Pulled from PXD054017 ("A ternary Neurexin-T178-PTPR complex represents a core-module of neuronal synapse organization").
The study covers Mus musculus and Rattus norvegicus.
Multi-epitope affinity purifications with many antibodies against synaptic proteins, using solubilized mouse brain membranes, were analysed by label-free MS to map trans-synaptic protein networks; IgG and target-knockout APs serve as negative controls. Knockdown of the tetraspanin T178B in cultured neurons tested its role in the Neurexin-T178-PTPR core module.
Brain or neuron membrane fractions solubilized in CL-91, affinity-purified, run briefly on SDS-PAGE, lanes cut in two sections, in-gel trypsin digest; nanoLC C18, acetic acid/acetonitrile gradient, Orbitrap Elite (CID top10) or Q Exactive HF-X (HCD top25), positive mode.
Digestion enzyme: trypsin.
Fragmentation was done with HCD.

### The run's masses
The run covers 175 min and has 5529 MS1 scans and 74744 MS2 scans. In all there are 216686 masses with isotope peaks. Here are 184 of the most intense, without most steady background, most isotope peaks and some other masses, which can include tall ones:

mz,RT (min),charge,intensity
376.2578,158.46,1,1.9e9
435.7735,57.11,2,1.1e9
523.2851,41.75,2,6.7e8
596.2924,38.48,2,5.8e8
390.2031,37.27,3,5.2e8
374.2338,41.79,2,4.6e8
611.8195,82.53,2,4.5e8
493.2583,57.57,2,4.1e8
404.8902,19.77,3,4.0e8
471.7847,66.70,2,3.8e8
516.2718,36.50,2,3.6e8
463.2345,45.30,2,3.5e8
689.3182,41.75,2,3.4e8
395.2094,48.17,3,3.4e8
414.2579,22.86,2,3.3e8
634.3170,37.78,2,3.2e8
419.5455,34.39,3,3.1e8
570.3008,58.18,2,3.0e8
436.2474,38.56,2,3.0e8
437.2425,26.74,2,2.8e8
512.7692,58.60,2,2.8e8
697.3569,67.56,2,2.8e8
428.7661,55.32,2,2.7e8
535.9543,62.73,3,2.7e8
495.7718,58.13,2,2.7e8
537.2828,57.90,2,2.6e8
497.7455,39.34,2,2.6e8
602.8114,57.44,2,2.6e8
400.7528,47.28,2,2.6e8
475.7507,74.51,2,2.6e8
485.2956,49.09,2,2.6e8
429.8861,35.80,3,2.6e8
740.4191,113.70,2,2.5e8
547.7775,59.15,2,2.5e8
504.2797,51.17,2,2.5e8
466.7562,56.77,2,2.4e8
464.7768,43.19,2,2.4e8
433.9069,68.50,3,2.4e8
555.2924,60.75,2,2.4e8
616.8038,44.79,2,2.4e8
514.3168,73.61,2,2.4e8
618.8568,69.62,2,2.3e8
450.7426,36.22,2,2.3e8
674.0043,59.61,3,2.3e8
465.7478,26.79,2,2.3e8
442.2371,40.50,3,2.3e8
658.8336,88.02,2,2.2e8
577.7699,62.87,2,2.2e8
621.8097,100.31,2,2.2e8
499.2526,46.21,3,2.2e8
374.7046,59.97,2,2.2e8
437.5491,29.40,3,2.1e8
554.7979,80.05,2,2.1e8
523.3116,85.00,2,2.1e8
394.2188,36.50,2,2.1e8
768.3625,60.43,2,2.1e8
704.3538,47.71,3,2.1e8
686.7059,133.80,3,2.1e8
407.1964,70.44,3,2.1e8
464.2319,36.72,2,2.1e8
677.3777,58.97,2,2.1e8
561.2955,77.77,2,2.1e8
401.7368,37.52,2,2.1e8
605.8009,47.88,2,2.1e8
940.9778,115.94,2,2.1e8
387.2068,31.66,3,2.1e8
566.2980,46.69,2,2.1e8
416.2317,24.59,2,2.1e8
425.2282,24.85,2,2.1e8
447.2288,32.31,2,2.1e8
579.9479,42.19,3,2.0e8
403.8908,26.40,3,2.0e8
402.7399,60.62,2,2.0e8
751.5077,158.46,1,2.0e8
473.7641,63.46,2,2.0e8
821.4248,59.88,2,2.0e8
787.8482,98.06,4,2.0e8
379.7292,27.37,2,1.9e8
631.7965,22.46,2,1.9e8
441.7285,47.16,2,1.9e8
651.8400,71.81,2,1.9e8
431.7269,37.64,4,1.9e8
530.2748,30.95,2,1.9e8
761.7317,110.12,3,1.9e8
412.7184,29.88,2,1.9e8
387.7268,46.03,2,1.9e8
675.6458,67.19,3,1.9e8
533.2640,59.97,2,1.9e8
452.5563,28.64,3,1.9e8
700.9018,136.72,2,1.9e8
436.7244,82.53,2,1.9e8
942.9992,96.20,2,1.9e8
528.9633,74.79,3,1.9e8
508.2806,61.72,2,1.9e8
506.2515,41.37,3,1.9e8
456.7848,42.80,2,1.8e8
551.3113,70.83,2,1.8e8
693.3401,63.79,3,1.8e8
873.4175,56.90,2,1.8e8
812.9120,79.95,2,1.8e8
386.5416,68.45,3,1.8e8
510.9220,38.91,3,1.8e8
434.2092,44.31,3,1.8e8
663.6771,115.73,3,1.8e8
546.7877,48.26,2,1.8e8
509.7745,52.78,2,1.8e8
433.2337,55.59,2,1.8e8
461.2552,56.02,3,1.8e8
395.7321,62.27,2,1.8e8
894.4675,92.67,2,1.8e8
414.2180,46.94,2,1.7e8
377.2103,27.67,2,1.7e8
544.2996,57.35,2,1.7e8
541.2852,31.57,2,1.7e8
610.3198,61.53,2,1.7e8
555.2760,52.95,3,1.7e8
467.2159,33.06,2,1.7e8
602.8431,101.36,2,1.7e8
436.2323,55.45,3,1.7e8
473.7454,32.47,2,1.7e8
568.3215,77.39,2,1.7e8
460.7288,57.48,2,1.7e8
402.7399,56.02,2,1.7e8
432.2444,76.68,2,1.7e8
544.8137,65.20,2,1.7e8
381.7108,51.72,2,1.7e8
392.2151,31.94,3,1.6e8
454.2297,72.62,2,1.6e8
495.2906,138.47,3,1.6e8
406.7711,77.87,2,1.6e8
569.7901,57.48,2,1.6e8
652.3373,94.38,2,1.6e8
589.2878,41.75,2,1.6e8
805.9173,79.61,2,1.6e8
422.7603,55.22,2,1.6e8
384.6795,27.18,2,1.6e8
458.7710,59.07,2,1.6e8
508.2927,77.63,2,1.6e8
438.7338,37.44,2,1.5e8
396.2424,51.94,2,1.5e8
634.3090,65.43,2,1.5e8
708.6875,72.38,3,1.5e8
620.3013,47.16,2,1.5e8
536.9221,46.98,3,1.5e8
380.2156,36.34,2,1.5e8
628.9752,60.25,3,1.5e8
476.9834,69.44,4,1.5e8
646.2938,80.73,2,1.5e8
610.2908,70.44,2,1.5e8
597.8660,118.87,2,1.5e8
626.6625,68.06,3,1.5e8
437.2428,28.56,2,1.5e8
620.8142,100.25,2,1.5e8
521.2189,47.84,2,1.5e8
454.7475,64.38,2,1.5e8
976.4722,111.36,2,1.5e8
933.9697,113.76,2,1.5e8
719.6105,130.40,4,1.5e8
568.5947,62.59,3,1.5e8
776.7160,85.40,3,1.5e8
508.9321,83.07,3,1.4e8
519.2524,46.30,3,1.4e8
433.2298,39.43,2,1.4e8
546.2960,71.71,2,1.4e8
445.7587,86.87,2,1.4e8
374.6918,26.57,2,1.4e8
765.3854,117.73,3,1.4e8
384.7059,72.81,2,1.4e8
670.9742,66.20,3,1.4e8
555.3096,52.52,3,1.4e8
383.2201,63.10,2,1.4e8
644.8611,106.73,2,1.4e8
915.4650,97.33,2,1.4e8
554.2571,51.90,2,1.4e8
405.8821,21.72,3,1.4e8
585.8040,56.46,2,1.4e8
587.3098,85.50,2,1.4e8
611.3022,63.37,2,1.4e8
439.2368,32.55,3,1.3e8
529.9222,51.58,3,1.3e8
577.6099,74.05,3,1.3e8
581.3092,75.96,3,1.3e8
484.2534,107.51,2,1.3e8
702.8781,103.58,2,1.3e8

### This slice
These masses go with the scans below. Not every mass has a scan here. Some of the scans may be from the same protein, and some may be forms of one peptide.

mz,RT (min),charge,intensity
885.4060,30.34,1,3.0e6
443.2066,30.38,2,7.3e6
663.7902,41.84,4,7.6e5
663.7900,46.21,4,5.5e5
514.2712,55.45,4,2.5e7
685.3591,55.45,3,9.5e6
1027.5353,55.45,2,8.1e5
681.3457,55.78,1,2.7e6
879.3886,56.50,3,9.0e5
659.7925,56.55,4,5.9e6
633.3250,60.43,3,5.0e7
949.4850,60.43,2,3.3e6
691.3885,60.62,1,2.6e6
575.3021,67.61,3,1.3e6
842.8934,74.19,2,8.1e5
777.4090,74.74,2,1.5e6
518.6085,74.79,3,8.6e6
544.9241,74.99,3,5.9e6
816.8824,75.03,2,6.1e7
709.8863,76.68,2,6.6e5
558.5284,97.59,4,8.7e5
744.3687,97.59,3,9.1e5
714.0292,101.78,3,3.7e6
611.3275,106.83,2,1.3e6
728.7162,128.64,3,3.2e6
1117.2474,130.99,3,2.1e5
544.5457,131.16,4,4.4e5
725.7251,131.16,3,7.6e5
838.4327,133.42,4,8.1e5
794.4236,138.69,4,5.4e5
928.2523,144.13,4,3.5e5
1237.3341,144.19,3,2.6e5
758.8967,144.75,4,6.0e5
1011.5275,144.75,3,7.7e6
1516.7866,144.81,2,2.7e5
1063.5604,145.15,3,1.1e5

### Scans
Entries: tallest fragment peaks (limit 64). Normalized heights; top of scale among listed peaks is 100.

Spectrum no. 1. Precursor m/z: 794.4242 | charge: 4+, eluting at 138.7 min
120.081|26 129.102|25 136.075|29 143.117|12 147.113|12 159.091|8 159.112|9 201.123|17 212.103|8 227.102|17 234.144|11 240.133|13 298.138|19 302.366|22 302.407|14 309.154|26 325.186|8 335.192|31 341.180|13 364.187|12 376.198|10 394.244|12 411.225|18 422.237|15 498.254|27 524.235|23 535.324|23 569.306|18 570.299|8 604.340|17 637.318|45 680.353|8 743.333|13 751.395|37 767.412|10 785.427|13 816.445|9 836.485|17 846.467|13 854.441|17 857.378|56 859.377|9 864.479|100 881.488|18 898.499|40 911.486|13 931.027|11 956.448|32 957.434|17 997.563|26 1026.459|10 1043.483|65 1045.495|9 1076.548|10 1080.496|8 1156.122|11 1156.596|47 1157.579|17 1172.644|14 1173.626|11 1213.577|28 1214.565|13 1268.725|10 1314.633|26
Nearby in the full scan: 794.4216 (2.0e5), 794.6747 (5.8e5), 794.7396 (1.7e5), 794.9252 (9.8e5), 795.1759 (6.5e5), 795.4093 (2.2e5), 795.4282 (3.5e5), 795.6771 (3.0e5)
Proposed sequence: KVPEPEAIPPNILSYLVTGISVNC[Propionamide]AYTSK (moderate)
Matched peaks:
129.102: y1-H2O
136.075: imm Y
147.113: y1
159.091: y3-H2O^2+
201.123: internal LS
212.103: internal PN
227.102: internal PE
234.144: y2
298.138: internal PEA
309.154: internal PPN
325.186: internal PNI
335.192: y3
364.187: internal LSY
376.198: b7^2+
411.225: internal PEAI
422.237: internal IPPN
498.254: y4
524.235: internal PEPEA
535.324: internal PPNIL
637.318: internal PEPEAI
680.353: b6
743.333: y6
751.395: b7
816.445: b15-NH3^2+
836.485: a8
846.467: b8-H2O
857.378: y7
864.479: b8
881.488: b16^2+
931.027: b17^2+
956.448: y8
1026.459: y9-NH3
1043.483: y9
1172.644: b11
1213.577: y11
1214.565: y11 13C
1314.633: y12

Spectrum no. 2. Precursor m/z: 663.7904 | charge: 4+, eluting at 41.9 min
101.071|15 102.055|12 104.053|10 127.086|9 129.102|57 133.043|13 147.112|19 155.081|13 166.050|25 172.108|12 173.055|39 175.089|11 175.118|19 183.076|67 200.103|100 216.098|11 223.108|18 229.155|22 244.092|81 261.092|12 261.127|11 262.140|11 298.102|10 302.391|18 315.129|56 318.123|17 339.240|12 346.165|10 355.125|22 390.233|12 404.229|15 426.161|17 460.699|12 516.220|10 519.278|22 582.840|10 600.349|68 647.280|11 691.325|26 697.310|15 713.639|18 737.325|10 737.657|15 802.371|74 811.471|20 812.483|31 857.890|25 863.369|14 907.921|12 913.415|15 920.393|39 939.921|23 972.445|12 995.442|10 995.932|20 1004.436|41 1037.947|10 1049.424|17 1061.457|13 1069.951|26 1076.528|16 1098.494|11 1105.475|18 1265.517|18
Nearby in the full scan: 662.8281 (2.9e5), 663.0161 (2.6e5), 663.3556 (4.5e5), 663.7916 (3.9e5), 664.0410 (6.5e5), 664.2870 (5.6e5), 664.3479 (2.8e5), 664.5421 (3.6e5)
Proposed sequence: AQDGAAMEM[Oxidation]QPLKSEEGGDGDEKDK (high)
Matched peaks:
101.071: imm Q
102.055: imm E
104.053: imm M
129.102: y1-H2O
147.112: y1
172.108: a2
173.055: internal DG
183.076: b2-NH3
200.103: b2
216.098: internal QD-CO
244.092: internal QD
261.092: internal ME
262.140: y2
298.102: b3-NH3
315.129: b3
339.240: internal PLK
346.165: y6^2+
355.125: b4-NH3
390.233: y3
426.161: b5-NH3
460.699: y9^2+
516.220: y10-H2O^2+
519.278: y4
691.325: y6
697.310: y13^2+
713.639: y19^3+
737.325: y20^3+
737.657: y20^3+ 13C
802.371: b15^2+
863.369: y8
907.921: y17-CH4SO^2+
920.393: y9
939.921: y17^2+
972.445: y18-CH4SO^2+
995.442: y18-H2O^2+
995.932: y18-NH3^2+
1004.436: y18^2+
1061.457: y19-NH3^2+
1069.951: y19^2+
1105.475: y20^2+
1265.517: y12

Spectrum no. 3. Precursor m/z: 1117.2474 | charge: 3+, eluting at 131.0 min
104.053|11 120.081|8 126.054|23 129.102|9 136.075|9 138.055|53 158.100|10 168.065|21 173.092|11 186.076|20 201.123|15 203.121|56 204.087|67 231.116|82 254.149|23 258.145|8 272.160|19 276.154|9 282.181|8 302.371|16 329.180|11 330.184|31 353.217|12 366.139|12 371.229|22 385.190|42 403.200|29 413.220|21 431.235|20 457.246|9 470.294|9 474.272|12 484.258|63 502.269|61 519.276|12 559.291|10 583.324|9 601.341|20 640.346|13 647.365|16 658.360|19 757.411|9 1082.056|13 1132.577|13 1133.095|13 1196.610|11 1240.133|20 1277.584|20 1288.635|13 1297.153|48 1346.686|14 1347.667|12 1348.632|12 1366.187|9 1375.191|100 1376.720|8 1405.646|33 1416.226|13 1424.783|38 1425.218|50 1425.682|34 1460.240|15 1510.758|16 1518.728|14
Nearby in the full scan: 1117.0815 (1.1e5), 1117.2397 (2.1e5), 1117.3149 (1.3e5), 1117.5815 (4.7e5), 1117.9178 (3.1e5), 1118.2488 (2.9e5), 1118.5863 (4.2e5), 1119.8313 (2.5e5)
Proposed sequence: MVVTAVGVNSQTGIIFTLLGAGGEEEEKKDEK (very high)
Matched peaks:
104.053: imm M
120.081: imm F
129.102: y1-H2O
173.092: internal TA
201.123: internal VT
203.121: a2
231.116: b2
254.149: internal VTA-H2O
258.145: y2-H2O
272.160: internal VTA
276.154: y2
329.180: internal TAVG
330.184: b3
371.229: internal VVTA
413.220: b4-H2O
431.235: b4
474.272: a5
484.258: b5-H2O
502.269: b5
519.276: y4
583.324: b6-H2O
601.341: b6
640.346: b7-H2O
647.365: y5
658.360: b7
757.411: b8
1082.056: y20^2+
1132.577: y21^2+
1133.095: y21^2+ 13C
1196.610: y22^2+
1240.133: y23^2+
1277.584: y11
1288.635: y24-NH3^2+
1297.153: y24^2+
1346.686: y25^2+
1348.632: y12
1366.187: y26-H2O^2+
1375.191: y26^2+
1405.646: y13
1416.226: b28^2+
1460.240: y28^2+
1510.758: y29^2+
1518.728: y14

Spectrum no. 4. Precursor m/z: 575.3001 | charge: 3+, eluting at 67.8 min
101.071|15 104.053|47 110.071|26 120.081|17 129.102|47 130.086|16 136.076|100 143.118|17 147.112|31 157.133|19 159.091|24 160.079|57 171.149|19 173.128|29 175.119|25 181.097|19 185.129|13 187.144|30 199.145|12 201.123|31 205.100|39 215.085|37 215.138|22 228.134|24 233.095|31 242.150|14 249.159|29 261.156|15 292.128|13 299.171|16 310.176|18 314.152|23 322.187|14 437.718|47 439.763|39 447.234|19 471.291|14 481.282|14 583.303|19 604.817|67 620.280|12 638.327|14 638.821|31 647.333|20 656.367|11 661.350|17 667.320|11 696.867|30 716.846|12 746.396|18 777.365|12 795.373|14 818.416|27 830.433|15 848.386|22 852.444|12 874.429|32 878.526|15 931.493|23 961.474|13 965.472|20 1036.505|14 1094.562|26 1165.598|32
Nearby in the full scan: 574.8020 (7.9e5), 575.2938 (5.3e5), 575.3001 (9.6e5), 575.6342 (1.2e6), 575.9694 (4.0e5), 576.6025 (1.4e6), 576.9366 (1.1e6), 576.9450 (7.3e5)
Proposed sequence: MTVVQAYINEKHYK (very high)
Matched peaks:
101.071: imm Q
104.053: imm M
110.071: imm H
129.102: y1-H2O
130.086: y1-NH3
136.076: imm Y
147.112: y1
171.149: internal VV-CO
173.128: internal TV-CO
199.145: internal VV
201.123: internal TV
205.100: a2
215.085: b2-H2O
228.134: internal VQ
233.095: b2
299.171: internal VQA
310.176: y2
314.152: b3-H2O
447.234: y3
583.303: y9^2+
638.327: y10-H2O^2+
638.821: y10-NH3^2+
647.333: y10^2+
696.867: y11^2+
746.396: y12^2+
818.416: y6
931.493: y7
1094.562: y8
1165.598: y9

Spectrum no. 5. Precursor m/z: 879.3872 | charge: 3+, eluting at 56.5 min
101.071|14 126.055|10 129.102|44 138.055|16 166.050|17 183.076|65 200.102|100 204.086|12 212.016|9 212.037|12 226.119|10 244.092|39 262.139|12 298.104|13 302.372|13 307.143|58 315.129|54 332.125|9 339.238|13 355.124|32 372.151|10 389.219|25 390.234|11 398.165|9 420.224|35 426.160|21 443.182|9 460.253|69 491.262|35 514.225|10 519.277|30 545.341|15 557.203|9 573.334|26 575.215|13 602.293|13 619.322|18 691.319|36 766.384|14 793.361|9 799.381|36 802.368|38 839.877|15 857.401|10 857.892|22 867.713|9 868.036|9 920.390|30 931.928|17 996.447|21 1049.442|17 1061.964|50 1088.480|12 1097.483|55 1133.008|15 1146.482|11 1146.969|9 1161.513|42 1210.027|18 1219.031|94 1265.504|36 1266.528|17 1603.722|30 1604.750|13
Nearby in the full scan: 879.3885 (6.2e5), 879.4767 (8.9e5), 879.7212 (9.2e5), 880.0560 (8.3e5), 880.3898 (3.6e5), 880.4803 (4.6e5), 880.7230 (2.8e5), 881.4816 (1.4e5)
Compared with scan 2, this peptide measures about 15.99 Da lighter. Shared peaks include that scan's b2, b3, y2, y3, y4, y6, y9 and y12. Moved by the same mass, divided by the ion's charge: scan 2's y17^2+ to 931.928, y18^2+ to 996.447, y19^2+ to 1061.964, y20^2+ to 1097.483.
Proposed sequence: AQDGAAMEMQPLKSEEGGDGDEKDK (very high)
Matched peaks:
101.071: imm Q
129.102: y1-H2O
183.076: b2-NH3
200.102: b2
226.119: internal QP
244.092: internal QD
262.139: y2
298.104: b3-NH3
315.129: b3
332.125: internal AME
339.238: internal PLK
355.124: b4-NH3
372.151: b4
390.234: y3
426.160: b5-NH3
443.182: b5
514.225: b6
519.277: y4
691.319: y6
793.361: y15-H2O^2+
802.368: y15^2+
857.401: y16-H2O^2+
857.892: y16-NH3^2+
920.390: y9
931.928: y17^2+
996.447: y18^2+
1049.442: y10
1061.964: y19^2+
1088.480: y20-H2O^2+
1097.483: y20^2+
1133.008: y21^2+
1161.513: y22^2+
1210.027: y23-H2O^2+
1219.031: y23^2+
1265.504: y12
1266.528: y12 13C
1603.722: y15
1604.750: y15 13C

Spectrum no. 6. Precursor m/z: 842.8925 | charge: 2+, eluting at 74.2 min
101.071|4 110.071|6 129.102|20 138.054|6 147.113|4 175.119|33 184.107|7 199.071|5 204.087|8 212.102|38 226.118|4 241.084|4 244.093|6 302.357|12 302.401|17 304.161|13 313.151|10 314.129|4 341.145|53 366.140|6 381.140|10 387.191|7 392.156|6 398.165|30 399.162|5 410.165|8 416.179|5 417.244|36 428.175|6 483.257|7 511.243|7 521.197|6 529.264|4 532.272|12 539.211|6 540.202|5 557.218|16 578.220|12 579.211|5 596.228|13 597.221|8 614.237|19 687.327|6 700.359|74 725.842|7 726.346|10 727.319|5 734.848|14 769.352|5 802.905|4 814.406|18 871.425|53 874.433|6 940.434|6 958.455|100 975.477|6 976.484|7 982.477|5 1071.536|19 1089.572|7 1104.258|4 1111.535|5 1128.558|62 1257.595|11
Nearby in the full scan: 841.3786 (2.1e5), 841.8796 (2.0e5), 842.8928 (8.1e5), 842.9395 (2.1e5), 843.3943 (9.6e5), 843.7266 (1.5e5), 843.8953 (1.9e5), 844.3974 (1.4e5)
Proposed sequence: TS[Formyl]PNEGLSGNPADLER (low); else [Formyl]-TSPNEGLSGNPADLER (very low); else T[Formyl]SPNEGLSGNPADLER (very low)
Positional isomers that this scan does not fully resolve.
Matched peaks for the first candidate:
175.119: y1
184.107: internal PN-CO
199.071: b2-H2O
212.102: internal PN
244.093: internal NE
304.161: y2
314.129: b3
341.145: internal PNE
387.191: internal EGLS
398.165: internal PNEG
399.162: internal PNEG 13C
410.165: b4-H2O
417.244: y3
428.175: b4
511.243: internal PNEGL
532.272: y4
539.211: b5-H2O
557.218: b5
596.228: b6-H2O
597.221: b6-NH3
614.237: b6
700.359: y6
725.842: y14-H2O^2+
726.346: y14-NH3^2+
727.319: b7
734.848: y14^2+
814.406: y7
871.425: y8
940.434: y9-H2O
958.455: y9
1071.536: y10
1111.535: y11-NH3
1128.558: y11
1257.595: y12

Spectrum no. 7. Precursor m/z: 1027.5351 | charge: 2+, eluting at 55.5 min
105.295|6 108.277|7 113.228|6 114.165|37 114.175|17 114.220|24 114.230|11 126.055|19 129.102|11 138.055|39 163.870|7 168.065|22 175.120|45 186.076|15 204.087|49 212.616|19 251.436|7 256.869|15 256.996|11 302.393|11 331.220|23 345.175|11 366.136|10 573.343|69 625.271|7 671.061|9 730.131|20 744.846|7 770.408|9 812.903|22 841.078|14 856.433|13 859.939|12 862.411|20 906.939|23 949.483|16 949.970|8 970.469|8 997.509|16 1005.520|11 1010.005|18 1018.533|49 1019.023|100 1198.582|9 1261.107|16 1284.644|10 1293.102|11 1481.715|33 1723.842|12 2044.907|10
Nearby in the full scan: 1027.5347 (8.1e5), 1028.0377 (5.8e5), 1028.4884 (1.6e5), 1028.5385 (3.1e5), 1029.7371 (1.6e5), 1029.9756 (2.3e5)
Proposed sequence: LKTSPNEGLSGNPADLERR (high)
Matched peaks:
175.120: y1
331.220: y2
573.343: y4
770.408: b7
812.903: y15^2+
856.433: y7
862.411: b17^2+
906.939: y17^2+
970.469: y8
1018.533: precursor-H2O^2+
1019.023: precursor-NH3^2+
1198.582: b12
1284.644: y12
1481.715: b15
1723.842: b17

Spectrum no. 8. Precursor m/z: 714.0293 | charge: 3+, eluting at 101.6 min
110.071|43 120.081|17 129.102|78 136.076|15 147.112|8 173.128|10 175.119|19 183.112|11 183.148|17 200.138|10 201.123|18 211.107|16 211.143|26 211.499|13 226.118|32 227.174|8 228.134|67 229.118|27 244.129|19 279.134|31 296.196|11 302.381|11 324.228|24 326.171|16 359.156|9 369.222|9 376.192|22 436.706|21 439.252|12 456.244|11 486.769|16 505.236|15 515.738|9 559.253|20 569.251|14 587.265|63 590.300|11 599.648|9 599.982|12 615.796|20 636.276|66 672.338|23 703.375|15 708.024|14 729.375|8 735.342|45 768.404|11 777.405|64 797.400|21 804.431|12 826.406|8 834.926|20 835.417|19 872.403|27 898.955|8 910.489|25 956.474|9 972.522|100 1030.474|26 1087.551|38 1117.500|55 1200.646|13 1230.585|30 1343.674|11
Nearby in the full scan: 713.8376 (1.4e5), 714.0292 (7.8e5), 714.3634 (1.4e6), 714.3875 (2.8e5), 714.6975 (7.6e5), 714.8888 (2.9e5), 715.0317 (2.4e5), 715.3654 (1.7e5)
Proposed sequence: [Formyl]-SLDKDPLLLSGTHVMEGSGR (moderate); else S[Formyl]LDKDPLLLSGTHVMEGSGR (very low)
Positional isomers that this scan does not fully resolve.
Matched peaks for the first candidate:
110.071: imm H
175.119: y1
183.148: internal PL-CO
201.123: a2
211.107: b2-H2O
211.143: internal PL
227.174: internal LL
229.118: b2
244.129: internal DK
324.228: internal PLL
326.171: internal DPL
359.156: internal DKD
376.192: y4
436.706: y8^2+
439.252: internal DPLL
505.236: y5
515.738: y10^2+
559.253: y11^2+
569.251: b5-H2O
587.265: b5
599.648: y17^3+
599.982: y17^3+ 13C
615.796: y12^2+
636.276: y6
672.338: y13^2+
703.375: b13^2+
708.024: precursor-H2O^3+
735.342: y7
768.404: y15-H2O^2+
777.405: y15^2+
797.400: b7
826.406: y16-NH3^2+
834.926: y16^2+
835.417: y16^2+ 13C
872.403: y8
910.489: b8
956.474: y18^2+
1030.474: y10
1117.500: y11
1230.585: y12
1343.674: y13

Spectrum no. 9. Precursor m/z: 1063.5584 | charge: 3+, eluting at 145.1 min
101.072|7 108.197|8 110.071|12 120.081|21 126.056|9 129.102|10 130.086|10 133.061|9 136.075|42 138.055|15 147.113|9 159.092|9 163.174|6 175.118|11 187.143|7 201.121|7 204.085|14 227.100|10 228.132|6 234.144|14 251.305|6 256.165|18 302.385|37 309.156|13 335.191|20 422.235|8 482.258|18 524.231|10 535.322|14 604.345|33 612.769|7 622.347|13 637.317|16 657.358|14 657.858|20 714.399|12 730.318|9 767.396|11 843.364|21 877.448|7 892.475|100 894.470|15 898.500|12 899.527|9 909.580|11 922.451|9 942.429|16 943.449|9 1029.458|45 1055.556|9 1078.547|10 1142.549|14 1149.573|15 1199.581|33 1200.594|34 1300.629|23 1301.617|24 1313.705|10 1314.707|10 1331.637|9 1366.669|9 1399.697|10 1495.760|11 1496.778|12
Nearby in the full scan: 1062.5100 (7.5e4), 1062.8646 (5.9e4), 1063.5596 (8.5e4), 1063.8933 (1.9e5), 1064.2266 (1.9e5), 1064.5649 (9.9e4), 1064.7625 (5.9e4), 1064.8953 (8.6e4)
Proposed sequence: K[Formyl]VPEPEAIPPNILSYLVTGISVNC[Carbamidomethyl]AYTSK (moderate); else [Formyl]-KVPEPEAIPPNILSYLVTGISVNC[Carbamidomethyl]AYTSK (very low)
Positional isomers that this scan does not fully resolve.
Matched peaks for the first candidate:
129.102: a1
130.086: y1-NH3
136.075: imm Y
147.113: y1
159.092: y3-H2O^2+
201.121: internal LS
227.100: internal PE
228.132: internal NI
234.144: y2
256.165: b2
309.156: internal PPN
335.191: y3
422.235: internal IPPN
482.258: b4
524.231: internal PEPEA
535.322: internal PPNIL
622.347: internal PPNILS
637.317: internal PEPEAI
657.358: b12^2+
657.858: b12^2+ 13C
843.364: y7
892.475: b8
942.429: y8
943.449: y8 13C
1029.458: y9
1142.549: y10
1199.581: y11
1200.594: y11 13C
1300.629: y12
1301.617: y12 13C
1313.705: b12
1314.707: b12 13C
1399.697: y13
1496.778: b14-NH3

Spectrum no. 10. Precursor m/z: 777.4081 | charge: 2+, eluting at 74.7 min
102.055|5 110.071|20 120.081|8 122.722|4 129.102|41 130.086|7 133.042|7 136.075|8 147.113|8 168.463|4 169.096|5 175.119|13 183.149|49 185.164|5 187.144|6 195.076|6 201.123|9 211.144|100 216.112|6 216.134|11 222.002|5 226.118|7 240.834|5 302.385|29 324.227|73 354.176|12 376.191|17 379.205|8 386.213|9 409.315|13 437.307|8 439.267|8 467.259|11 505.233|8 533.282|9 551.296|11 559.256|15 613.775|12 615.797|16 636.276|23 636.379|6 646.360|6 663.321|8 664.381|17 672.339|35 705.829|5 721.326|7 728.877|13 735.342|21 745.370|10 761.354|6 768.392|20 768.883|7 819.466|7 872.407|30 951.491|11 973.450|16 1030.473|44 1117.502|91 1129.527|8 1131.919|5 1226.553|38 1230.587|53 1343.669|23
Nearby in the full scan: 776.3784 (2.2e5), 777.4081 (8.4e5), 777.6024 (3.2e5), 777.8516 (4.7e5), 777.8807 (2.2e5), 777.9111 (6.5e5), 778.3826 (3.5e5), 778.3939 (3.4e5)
Proposed sequence: PLLLSGTHVMEGSGR (very high)
Matched peaks:
102.055: imm E
110.071: imm H
175.119: y1
183.149: a2
201.123: internal LS
211.144: b2
324.227: b3
376.191: y4
409.315: a4
437.307: b4
505.233: y5
559.256: y11^2+
615.797: y12^2+
636.276: y6
672.339: y13^2+
728.877: y14^2+
735.342: y7
819.466: b8
872.407: y8
973.450: y9
1030.473: y10
1117.502: y11
1230.587: y12
1343.669: y13

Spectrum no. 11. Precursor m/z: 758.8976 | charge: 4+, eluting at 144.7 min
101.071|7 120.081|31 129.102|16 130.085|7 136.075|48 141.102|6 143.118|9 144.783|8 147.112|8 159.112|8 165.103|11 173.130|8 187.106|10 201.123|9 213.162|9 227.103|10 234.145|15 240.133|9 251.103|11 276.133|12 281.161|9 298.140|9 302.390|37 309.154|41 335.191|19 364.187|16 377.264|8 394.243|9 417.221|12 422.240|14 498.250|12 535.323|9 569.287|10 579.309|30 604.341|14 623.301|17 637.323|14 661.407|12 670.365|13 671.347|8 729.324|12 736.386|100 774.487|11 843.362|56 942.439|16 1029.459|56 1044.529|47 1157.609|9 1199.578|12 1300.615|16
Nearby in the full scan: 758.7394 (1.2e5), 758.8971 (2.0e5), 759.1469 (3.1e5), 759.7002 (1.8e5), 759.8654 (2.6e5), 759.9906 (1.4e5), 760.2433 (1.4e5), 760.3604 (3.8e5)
Proposed sequence: VPEPEAIPPNILSYLVTGISVNC[Carbamidomethyl]AYTSK (very high)
Matched peaks:
129.102: y1-H2O
130.085: y1-NH3
136.075: imm Y
147.112: y1
159.112: internal SV-CO
173.130: internal LS-CO
187.106: internal SV
201.123: internal LS
213.162: internal LV
227.103: internal PE
234.145: y2
251.103: internal SY
298.140: internal PEA
309.154: internal PPN
335.191: y3
364.187: internal LSY
422.240: internal IPPN
498.250: y4
535.323: internal PPNIL
569.287: y5
623.301: b6
637.323: internal PEPEAI
729.324: y6
736.386: b7
843.362: y7
942.439: y8
1029.459: y9
1044.529: b10
1157.609: b11
1199.578: y11
1300.615: y12

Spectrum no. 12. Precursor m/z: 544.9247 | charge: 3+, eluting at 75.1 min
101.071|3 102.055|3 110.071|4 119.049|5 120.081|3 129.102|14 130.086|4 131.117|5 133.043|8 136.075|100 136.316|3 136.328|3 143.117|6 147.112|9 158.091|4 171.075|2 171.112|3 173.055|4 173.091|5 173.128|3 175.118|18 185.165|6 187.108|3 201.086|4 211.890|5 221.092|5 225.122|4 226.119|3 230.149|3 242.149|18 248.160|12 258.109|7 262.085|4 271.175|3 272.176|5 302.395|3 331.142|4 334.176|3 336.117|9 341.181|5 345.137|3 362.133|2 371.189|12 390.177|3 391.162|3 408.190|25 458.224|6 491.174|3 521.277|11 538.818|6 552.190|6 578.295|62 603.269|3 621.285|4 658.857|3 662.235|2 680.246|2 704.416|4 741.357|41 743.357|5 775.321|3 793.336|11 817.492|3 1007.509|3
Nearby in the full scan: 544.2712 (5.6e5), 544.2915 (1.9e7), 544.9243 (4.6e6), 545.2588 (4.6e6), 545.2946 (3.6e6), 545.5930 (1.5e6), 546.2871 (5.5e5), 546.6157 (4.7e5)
Proposed sequence: IQESYGDVYGIC[Carbamidomethyl]TK (very high)
Matched peaks:
101.071: imm Q
102.055: imm E
129.102: y1-H2O
130.086: y1-NH3
133.043: imm C(cam)
136.075: imm Y
143.117: internal GI-CO
147.112: y1
171.112: internal GI
173.055: internal GD
221.092: internal YG
225.122: b2-NH3
230.149: y2-H2O
242.149: b2
248.160: y2
258.109: internal QE
262.085: internal C[Carbamidomethyl]T
331.142: internal GIC[Carbamidomethyl]
334.176: internal YGI
336.117: internal YGD
345.137: internal QES
371.189: b3
390.177: y3-H2O
391.162: y3-NH3
408.190: y3
458.224: b4
521.277: y4
578.295: y5
621.285: b5
741.357: y6
775.321: b7-H2O
793.336: b7

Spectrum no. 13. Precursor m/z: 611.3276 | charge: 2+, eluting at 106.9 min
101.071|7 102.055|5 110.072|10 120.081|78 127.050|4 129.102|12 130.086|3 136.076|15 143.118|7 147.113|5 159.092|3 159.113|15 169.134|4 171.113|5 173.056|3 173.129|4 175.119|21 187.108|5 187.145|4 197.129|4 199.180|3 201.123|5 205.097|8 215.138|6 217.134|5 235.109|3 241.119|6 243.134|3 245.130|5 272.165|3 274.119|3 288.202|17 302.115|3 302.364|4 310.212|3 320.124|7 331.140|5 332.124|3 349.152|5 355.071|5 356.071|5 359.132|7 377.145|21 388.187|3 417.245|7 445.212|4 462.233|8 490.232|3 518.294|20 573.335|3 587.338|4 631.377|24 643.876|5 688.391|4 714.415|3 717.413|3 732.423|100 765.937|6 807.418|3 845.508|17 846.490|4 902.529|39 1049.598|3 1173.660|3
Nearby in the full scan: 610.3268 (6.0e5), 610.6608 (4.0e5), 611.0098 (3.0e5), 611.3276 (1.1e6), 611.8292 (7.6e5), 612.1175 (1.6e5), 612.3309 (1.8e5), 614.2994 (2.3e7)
Proposed sequence: GDFGITLTELR (very high)
Matched peaks:
102.055: imm E
120.081: imm F
143.118: internal GI-CO
171.113: internal GI
173.056: b2
175.119: y1
187.145: internal IT-CO
197.129: internal IT-H2O
205.097: internal FG
215.138: internal IT
243.134: internal EL
272.165: internal GIT
288.202: y2
302.115: b3-H2O
320.124: b3
349.152: a4
359.132: b4-H2O
377.145: b4
417.245: y3
462.233: a5
490.232: b5
518.294: y4
631.377: y5
714.415: y6-H2O
732.423: y6
845.508: y7
902.529: y8
1049.598: y9

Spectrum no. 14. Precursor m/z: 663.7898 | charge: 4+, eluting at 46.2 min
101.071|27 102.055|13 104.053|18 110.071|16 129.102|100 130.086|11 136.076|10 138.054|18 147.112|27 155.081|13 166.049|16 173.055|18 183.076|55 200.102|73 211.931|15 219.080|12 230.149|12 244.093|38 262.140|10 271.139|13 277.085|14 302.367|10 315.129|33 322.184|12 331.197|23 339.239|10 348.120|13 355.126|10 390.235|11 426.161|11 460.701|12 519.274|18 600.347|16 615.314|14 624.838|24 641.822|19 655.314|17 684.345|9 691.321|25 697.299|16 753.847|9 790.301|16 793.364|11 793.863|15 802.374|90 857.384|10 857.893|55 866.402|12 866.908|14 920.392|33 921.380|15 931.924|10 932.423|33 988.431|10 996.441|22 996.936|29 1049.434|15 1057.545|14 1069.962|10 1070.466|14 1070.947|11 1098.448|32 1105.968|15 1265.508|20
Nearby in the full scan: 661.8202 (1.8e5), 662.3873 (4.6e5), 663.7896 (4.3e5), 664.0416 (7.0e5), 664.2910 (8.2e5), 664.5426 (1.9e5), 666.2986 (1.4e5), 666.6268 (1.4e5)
The same precursor as scan 2, but 4 min later. A modification may sit on another residue here, which would move the fragments between the two sites. The peaks in common include that scan's y3, y4, y6, y9, y9^2+, y12, y13^2+ and y19^2+.
Proposed sequence: AQDGAAM[Oxidation]EMQPLKSEEGGDGDEKDK (very high)
Matched peaks:
101.071: imm Q
102.055: imm E
104.053: imm M
129.102: y1-H2O
130.086: y1-NH3
147.112: y1
173.055: internal DG
183.076: b2-NH3
200.102: b2
219.080: internal AM[Oxidation]
244.093: internal QD
262.140: y2
277.085: internal M[Oxidation]E
315.129: b3
339.239: internal PLK
348.120: internal AM[Oxidation]E
355.126: b4-NH3
390.235: y3
426.161: b5-NH3
460.701: y9^2+
519.274: y4
684.345: internal PLKSEE
691.321: y6
697.299: y13^2+
753.847: y14^2+
790.301: b8
866.402: y16^2+
866.908: y16^2+ 13C
920.392: y9
921.380: y9 13C
931.924: y17^2+
996.441: y18^2+
996.936: y18^2+ 13C
1069.962: y19^2+
1070.466: y19^2+ 13C
1265.508: y12

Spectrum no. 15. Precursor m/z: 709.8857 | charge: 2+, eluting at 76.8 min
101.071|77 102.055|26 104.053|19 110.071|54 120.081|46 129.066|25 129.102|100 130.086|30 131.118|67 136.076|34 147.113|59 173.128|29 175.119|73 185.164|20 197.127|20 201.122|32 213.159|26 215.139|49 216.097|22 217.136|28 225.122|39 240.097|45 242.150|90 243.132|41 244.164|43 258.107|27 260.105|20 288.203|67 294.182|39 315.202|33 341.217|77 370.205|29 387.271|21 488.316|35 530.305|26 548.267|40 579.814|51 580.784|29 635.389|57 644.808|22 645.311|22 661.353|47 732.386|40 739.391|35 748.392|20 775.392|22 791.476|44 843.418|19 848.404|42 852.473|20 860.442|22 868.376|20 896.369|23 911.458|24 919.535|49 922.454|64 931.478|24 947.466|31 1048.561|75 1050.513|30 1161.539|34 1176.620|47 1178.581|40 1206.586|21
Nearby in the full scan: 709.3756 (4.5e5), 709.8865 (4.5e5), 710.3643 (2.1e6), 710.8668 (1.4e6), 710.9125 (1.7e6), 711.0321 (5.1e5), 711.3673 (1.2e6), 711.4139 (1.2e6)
Proposed sequence: IEQEQK[Formyl]FTVIR (high)
Matched peaks:
101.071: imm Q
102.055: imm E
120.081: imm F
175.119: y1
215.139: a2
225.122: b2-H2O
243.132: b2
288.203: y2
387.271: y3
488.316: y4
579.814: y9-H2O^2+
635.389: y5
791.476: y6
919.535: y7
1048.561: y8
1176.620: y9

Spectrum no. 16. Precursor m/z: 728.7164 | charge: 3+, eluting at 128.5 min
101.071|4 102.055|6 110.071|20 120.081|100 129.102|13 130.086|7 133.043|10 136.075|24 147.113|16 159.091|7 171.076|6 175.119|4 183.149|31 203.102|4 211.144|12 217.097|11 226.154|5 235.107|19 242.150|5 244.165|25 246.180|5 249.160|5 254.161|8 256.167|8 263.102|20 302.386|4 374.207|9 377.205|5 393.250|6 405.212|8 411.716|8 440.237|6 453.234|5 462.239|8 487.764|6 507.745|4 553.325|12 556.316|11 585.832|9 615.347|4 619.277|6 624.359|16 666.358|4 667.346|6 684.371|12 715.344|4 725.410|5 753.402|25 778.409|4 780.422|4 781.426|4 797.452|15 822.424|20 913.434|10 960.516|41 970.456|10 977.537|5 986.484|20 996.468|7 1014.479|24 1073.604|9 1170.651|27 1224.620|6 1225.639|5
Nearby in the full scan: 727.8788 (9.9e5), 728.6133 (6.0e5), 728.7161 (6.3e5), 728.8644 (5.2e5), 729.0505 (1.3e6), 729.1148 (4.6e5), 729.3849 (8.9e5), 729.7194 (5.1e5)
Proposed sequence: RPWLAEC[Carbamidomethyl]TPIYIQYFVK (very high)
Matched peaks:
101.071: imm Q
102.055: imm E
120.081: imm F
129.102: y1-H2O
130.086: y1-NH3
133.043: imm C(cam)
136.075: imm Y
147.113: y1
159.091: imm W
183.149: internal PI-CO
211.144: internal PI
242.150: internal IQ
246.180: y2
254.161: b2
374.207: internal PIY
377.205: b6^2+
393.250: y3
405.212: internal YIQ
440.237: b3
507.745: b8^2+
553.325: b4
556.316: y4
585.832: y9^2+
615.347: internal PIYIQ
624.359: b5
667.346: y5-NH3
684.371: y5
725.410: a6
753.402: b6
778.409: internal PIYIQY
780.422: y6-NH3
781.426: y6-NH3 13C
797.452: y6
913.434: b7
960.516: y7
986.484: a8
996.468: b8-H2O
1014.479: b8
1073.604: y8
1170.651: y9
1224.620: b10
1225.639: b10 13C

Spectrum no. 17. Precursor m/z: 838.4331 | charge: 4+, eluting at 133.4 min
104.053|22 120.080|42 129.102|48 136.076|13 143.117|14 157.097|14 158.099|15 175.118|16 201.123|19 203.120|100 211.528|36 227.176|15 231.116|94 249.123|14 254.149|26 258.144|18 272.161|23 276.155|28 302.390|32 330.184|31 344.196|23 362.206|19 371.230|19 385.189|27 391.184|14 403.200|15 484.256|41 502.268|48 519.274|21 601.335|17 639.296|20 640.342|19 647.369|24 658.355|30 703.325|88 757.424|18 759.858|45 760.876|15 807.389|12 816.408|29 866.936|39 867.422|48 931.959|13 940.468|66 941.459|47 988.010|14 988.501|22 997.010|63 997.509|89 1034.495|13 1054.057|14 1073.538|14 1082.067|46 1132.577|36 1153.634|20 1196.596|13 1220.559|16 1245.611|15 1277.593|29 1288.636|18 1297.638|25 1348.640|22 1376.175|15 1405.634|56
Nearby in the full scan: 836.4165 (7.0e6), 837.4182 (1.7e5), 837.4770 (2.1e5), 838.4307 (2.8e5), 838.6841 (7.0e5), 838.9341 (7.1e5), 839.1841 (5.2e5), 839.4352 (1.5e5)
Compared with scan 3, this peptide measures about 0.98 Da heavier. The peaks in common include that scan's y4, y5, y11, y12, y13, y20^2+, y21^2+ and y22^2+. Moved by the same mass, divided by the ion's charge: that scan's y24^2+ to 1297.638.
Proposed sequence: MVVTAVGVN[Deamidated]SQTGIIFTLLGAGGEEEEKKDEK (moderate); else MVVTAVGVNSQ[Deamidated]TGIIFTLLGAGGEEEEKKDEK (very low)
Positional isomers that this scan does not fully resolve.
Matched peaks for the first candidate:
104.053: imm M
120.080: imm F
129.102: y1-H2O
157.097: internal VG
201.123: internal VT
203.120: a2
227.176: internal II
231.116: b2
249.123: internal FT
254.149: internal VTA-H2O
258.144: y2-H2O
272.161: internal VTA
276.155: y2
330.184: b3
344.196: internal IFT-H2O
362.206: internal IFT
371.230: internal VVTA
391.184: y3
484.256: b5-H2O
502.268: b5
519.274: y4
601.335: b6
639.296: y11^2+
640.342: b7-H2O
647.369: y5
658.355: b7
703.325: y13^2+
757.424: b8
759.858: y14^2+
807.389: y15-H2O^2+
816.408: y15^2+
866.936: y16^2+
931.959: y17-NH3^2+
940.468: y17^2+
941.459: b10-H2O
988.010: y18-H2O^2+
988.501: y18-NH3^2+
997.010: y18^2+
997.509: y18^2+ 13C
1034.495: y8
1073.538: y20-NH3^2+
1082.067: y20^2+
1132.577: y21^2+
1196.596: y22^2+
1220.559: y10
1245.611: b13
1277.593: y11
1288.636: y24-H2O^2+
1297.638: y24^2+
1348.640: y12
1405.634: y13

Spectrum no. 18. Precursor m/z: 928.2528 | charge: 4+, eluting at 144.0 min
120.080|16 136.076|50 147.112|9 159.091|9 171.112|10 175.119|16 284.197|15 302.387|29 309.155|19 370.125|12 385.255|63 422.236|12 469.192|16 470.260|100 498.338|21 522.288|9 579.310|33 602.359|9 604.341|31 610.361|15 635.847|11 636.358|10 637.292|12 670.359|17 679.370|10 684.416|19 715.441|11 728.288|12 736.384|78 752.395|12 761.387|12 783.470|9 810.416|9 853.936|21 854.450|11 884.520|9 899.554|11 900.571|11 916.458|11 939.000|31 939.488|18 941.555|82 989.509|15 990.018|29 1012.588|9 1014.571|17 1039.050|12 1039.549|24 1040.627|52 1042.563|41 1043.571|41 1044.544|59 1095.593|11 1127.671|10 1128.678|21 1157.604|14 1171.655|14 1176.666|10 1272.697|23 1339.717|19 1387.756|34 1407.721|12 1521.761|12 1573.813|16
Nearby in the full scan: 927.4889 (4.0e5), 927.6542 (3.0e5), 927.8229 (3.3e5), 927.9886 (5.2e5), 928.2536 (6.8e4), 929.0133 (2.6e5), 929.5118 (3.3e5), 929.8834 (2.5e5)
Against scan 11, the neutral mass is about 677.42 Da heavier. Shared peaks include that scan's b7, b10, b11 and y1.
Proposed sequence: VPEPEAIPPNILSYLVTGISVNC[Carbamidomethyl]AYTSKILPPEK (high)
Matched peaks:
136.076: imm Y
147.112: y1
309.155: internal PPN
422.236: internal IPPN
470.260: y4
736.384: b7
752.395: y13-NH3^2+
810.416: y14^2+
853.936: y15^2+
854.450: y15^2+ 13C
939.000: y17^2+
939.488: y17^2+ 13C
989.509: y18^2+
990.018: y18^2+ 13C
1012.588: y9
1039.050: y19^2+
1039.549: y19^2+ 13C
1044.544: b10
1095.593: y20^2+
1157.604: b11
1339.717: b13-H2O
Apparently also in the isolation window: GLIWDTMVGTVWIPLR, charge 2, m/z 929.01; its peaks: b2 171.112, y1 175.119, b3 284.197, y3 385.255, y4 498.338, y5 684.416, y7 884.520, b8 916.458, y8 941.555, y9 1040.627, y10 1171.655, y11 1272.697, y13 1573.813

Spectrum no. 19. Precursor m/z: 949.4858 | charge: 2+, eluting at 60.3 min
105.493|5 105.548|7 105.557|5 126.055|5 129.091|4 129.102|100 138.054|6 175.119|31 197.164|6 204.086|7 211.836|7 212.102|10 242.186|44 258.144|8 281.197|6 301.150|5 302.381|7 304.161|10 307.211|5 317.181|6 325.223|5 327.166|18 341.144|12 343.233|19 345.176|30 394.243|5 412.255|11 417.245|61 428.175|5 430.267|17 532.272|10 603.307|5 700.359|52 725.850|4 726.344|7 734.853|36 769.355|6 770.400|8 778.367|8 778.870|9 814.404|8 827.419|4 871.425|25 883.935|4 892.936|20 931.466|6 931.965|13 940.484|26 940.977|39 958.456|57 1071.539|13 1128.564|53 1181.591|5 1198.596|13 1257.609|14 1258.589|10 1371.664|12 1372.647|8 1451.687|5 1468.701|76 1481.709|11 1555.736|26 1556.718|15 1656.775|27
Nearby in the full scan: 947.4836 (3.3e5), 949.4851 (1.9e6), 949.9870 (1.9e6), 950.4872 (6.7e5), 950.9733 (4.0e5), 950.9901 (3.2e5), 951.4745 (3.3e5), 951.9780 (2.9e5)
Relative to scan 7, this peptide measures about 156.10 Da lighter. Shared peaks include scan 7's b7, b12, b15 and y1. Shifted by that mass, divided by the ion's charge: scan 7's y4 to 417.245 (y3 here), y12 to 1128.564 (y11 here), y15^2+ to 734.853 (y14^2+ here).
Proposed sequence: LKTSPNEGLSGNPADLER (very high)
Matched peaks:
175.119: y1
212.102: internal PN
242.186: b2
258.144: internal GLS
304.161: y2
317.181: internal KTS
325.223: b3-H2O
341.144: internal PNE
343.233: b3
412.255: b4-H2O
417.245: y3
428.175: internal SPNE
430.267: b4
532.272: y4
603.307: y5
700.359: y6
725.850: y14-H2O^2+
726.344: y14-NH3^2+
734.853: y14^2+
769.355: y15-H2O^2+
770.400: b7
778.367: y15^2+
778.870: y15^2+ 13C
814.404: y7
827.419: b8
871.425: y8
883.935: y17-H2O^2+
892.936: y17^2+
940.977: precursor-NH3^2+
958.456: y9
1071.539: y10
1128.564: y11
1181.591: b12-NH3
1198.596: b12
1257.609: y12
1371.664: y13
1372.647: y13 13C
1451.687: y14-NH3
1468.701: y14
1481.709: b15
1555.736: y15
1556.718: y15 13C
1656.775: y16

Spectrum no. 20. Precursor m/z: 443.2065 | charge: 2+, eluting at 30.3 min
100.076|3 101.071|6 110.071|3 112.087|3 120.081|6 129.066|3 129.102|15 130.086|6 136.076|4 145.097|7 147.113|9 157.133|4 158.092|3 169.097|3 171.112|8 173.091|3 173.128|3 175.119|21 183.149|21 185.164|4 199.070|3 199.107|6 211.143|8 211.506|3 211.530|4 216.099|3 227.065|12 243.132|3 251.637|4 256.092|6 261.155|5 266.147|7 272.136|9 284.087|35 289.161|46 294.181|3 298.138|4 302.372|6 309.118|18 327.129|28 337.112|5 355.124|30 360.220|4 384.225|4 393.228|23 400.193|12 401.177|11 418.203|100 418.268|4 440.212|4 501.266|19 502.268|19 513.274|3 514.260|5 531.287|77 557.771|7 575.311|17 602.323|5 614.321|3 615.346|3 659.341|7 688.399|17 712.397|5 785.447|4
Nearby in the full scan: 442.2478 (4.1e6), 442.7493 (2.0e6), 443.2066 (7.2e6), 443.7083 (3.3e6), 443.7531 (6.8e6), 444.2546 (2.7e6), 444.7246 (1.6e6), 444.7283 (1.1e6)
Proposed sequence: [Gln->pyro-Glu]-QDGAIENR (very high)
Matched peaks:
101.071: imm Q
112.087: imm R-NH3
129.066: internal GA
158.092: y1-NH3
175.119: y1
199.070: a2
227.065: b2
243.132: internal IE
256.092: a3
266.147: y4^2+
272.136: y2-NH3
284.087: b3
289.161: y2
327.129: a4
337.112: b4-H2O
355.124: b4
400.193: y3-H2O
401.177: y3-NH3
418.203: y3
513.274: y4-H2O
514.260: y4-NH3
531.287: y4
602.323: y5
659.341: y6

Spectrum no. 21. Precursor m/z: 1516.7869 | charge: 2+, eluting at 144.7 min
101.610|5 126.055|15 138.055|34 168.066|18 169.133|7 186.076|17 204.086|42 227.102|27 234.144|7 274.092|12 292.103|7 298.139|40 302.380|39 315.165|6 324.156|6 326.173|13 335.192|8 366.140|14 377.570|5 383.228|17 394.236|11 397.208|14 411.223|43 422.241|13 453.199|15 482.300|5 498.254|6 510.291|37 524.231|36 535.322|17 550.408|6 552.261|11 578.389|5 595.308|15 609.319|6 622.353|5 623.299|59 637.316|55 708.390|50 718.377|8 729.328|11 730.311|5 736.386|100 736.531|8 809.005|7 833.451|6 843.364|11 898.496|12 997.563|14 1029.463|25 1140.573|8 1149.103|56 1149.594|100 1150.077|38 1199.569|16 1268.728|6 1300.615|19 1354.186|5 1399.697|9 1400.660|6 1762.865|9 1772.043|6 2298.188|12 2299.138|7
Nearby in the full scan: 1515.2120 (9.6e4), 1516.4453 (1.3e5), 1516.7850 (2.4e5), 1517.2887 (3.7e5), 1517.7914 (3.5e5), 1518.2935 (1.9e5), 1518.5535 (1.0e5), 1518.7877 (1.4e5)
Same neutral mass as scan 11, in a different charge state and at about the same time. Recurring here: scan 11's y2, y3, y4, y6, y7, y9, y11 and y12.
Proposed sequence: VPEPEAIPPNILSYLVTGISVNC[Carbamidomethyl]AYTSK (very high)
Matched peaks:
169.133: a2
234.144: y2
298.139: internal PEA
324.156: internal PEP
326.173: b3
335.192: y3
411.223: internal PEAI
422.241: internal IPPN
453.199: internal PEPE
498.254: y4
524.231: internal PEPEA
535.322: internal PPNIL
552.261: b5
595.308: a6
622.353: internal PPNILS
623.299: b6
637.316: internal PEPEAI
708.390: a7
718.377: b7-H2O
729.328: y6
736.386: b7
833.451: b8
843.364: y7
1029.463: y9
1140.573: b11-NH3
1149.103: y21^2+
1149.594: y21^2+ 13C
1150.077: y21^2+ 13C2
1199.569: y11
1300.615: y12
1354.186: y25^2+
1399.697: y13
1762.865: y16

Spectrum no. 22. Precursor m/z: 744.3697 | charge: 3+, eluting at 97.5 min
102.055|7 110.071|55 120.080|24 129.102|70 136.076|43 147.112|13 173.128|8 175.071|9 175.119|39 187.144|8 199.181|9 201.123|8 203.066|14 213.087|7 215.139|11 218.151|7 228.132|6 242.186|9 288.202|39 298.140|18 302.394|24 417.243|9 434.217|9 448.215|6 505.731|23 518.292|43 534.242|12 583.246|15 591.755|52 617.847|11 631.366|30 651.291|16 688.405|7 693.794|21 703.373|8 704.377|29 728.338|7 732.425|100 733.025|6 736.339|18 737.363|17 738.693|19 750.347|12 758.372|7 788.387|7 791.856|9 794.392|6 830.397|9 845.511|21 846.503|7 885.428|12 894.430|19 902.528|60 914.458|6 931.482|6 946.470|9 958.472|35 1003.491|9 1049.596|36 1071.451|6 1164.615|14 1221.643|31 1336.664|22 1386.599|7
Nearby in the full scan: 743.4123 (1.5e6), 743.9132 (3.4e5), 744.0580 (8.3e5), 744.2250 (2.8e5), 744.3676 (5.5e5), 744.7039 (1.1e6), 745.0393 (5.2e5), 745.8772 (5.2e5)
Relative to scan 13, this peptide measures about 1009.45 Da heavier. The peaks in common include that scan's y2, y3, y4, y5, y6, y7, y8 and y9. Moved by the same mass: scan 13's b4 to 1386.599 (b13 here).
Proposed sequence: N[Deamidated]SLKEANHDGDFGITLTELR (high)
Matched peaks:
102.055: imm E
110.071: imm H
120.080: imm F
173.128: internal SL-CO
175.071: a2
175.119: y1
187.144: internal IT-CO
201.123: internal SL
203.066: b2
215.139: internal IT
242.186: internal LK
288.202: y2
298.140: b3-H2O
417.243: y3
448.215: b8^2+
505.731: b9^2+
518.292: y4
534.242: b10^2+
583.246: b11-NH3^2+
591.755: b11^2+
631.366: y5
693.794: b13^2+
732.425: y6
737.363: y13^2+
738.693: precursor-NH3^3+
750.347: b14^2+
758.372: b7
791.856: b15-H2O^2+
794.392: y14^2+
845.511: y7
846.503: y7 13C
885.428: y16-H2O^2+
894.430: y16^2+
902.528: y8
958.472: y17^2+
1049.596: y9
1164.615: y10
1221.643: y11
1336.664: y12
1386.599: b13

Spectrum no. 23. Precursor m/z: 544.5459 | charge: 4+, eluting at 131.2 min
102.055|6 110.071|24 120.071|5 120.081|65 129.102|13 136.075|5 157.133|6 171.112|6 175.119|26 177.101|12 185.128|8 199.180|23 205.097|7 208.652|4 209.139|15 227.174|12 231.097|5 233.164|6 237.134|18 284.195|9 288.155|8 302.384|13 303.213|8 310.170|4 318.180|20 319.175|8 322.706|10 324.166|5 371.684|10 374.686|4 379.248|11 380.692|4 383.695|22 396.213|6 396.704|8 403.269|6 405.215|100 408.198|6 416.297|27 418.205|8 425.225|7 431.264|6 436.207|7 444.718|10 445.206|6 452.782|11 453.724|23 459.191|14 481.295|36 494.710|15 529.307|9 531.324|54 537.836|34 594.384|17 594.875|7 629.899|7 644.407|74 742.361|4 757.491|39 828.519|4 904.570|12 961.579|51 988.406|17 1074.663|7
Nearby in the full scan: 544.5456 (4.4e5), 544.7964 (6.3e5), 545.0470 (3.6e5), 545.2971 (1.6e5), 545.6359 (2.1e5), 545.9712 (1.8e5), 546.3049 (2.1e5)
Proposed sequence: HVGNKTEC[Trioxidation]ALLGFLLDLKR (high)
Matched peaks:
102.055: imm E
110.071: imm H
120.081: imm F
157.133: internal AL-CO
171.112: internal LG
175.119: y1
177.101: internal GF-CO
185.128: internal AL
199.180: internal LL-CO
205.097: internal GF
208.652: y3^2+
209.139: a2
227.174: internal LL
231.097: internal TE
237.134: b2
284.195: internal LLG
303.213: y2
310.170: b6-H2O^2+
318.180: internal LGF
319.175: b6^2+
322.706: y5^2+
374.686: b7-H2O^2+
379.248: y6^2+
383.695: b7^2+
408.198: b4
416.297: y3
431.264: internal LLGF
452.782: y7^2+
459.191: b8^2+
481.295: y8^2+
494.710: b9^2+
531.324: y4
537.836: y9^2+
594.384: y10^2+
594.875: y10^2+ 13C
629.899: y11^2+
644.407: y5
757.491: y6
961.579: y8
988.406: b9
1074.663: y9

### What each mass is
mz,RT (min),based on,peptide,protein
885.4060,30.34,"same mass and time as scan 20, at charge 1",[Gln->pyro-Glu]-QDGAIENR,Atp2b1
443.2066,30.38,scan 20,[Gln->pyro-Glu]-QDGAIENR,Atp2b1
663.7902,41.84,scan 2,AQDGAAMEM[Oxidation]QPLKSEEGGDGDEKDK,Atp2b1
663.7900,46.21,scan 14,AQDGAAM[Oxidation]EMQPLKSEEGGDGDEKDK,Atp2b1
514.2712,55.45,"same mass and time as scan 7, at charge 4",LKTSPNEGLSGNPADLERR,Atp2b1
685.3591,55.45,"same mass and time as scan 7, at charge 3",LKTSPNEGLSGNPADLERR,Atp2b1
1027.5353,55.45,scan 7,LKTSPNEGLSGNPADLERR,Atp2b1
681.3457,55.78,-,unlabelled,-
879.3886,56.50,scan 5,AQDGAAMEMQPLKSEEGGDGDEKDK,Atp2b1
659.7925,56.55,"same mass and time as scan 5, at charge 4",AQDGAAMEMQPLKSEEGGDGDEKDK,Atp2b1
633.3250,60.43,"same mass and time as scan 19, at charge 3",LKTSPNEGLSGNPADLER,Atp2b1
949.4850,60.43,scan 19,LKTSPNEGLSGNPADLER,Atp2b1
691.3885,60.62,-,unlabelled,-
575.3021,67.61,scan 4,MTVVQAYINEKHYK,Atp2b1
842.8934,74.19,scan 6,TS[Formyl]PNEGLSGNPADLER (site uncertain),Atp2b1
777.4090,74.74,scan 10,PLLLSGTHVMEGSGR,Atp2b1
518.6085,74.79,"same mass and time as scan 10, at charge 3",PLLLSGTHVMEGSGR,Atp2b1
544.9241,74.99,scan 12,IQESYGDVYGIC[Carbamidomethyl]TK,Atp2b1
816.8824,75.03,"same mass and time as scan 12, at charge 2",IQESYGDVYGIC[Carbamidomethyl]TK,Atp2b1
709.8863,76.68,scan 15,IEQEQK[Formyl]FTVIR,Atp2b1 (or a close relative)
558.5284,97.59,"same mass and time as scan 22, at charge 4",N[Deamidated]SLKEANHDGDFGITLTELR,Atp2b1
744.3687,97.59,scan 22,N[Deamidated]SLKEANHDGDFGITLTELR,Atp2b1
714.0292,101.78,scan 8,[Formyl]-SLDKDPLLLSGTHVMEGSGR (site uncertain),Atp2b1
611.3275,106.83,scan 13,GDFGITLTELR,Atp2b1
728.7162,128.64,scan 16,RPWLAEC[Carbamidomethyl]TPIYIQYFVK,Atp2b1
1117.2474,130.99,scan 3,MVVTAVGVNSQTGIIFTLLGAGGEEEEKKDEK,Atp2b1
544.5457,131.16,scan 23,HVGNKTEC[Trioxidation]ALLGFLLDLKR,Atp2b1
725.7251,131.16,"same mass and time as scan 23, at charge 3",HVGNKTEC[Trioxidation]ALLGFLLDLKR,Atp2b1
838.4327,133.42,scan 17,MVVTAVGVN[Deamidated]SQTGIIFTLLGAGGEEEEKKDEK (site uncertain),Atp2b1
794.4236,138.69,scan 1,KVPEPEAIPPNILSYLVTGISVNC[Propionamide]AYTSK (uncertain),"Atp2b1, if the peptide is right"
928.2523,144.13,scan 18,VPEPEAIPPNILSYLVTGISVNC[Carbamidomethyl]AYTSKILPPEK,Atp2b1
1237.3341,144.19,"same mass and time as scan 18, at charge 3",VPEPEAIPPNILSYLVTGISVNC[Carbamidomethyl]AYTSKILPPEK,Atp2b1
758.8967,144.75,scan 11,VPEPEAIPPNILSYLVTGISVNC[Carbamidomethyl]AYTSK,Atp2b1
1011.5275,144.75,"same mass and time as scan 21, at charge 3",VPEPEAIPPNILSYLVTGISVNC[Carbamidomethyl]AYTSK,Atp2b1
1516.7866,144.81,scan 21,VPEPEAIPPNILSYLVTGISVNC[Carbamidomethyl]AYTSK,Atp2b1
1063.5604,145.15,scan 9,K[Formyl]VPEPEAIPPNILSYLVTGISVNC[Carbamidomethyl]AYTSK (site uncertain),Atp2b1

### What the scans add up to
- Scans 2, 3, 4, 5, 6, 7, 8, 9, 10, 11, 12, 13, 14, 15, 16, 17, 18, 19, 20, 21, 22 and 23: 18 peptides of Plasma membrane calcium-transporting ATPase 1 (Atp2b1, G5E829). These scans cover residues 16-35, 49-81, 188-198, 253-304, 313-320, 325-349, 402-418, 485-533 and 540-558 of its 1220 residues. 1 of the peptides could also come from a close relative. Scan 1 may belong here too.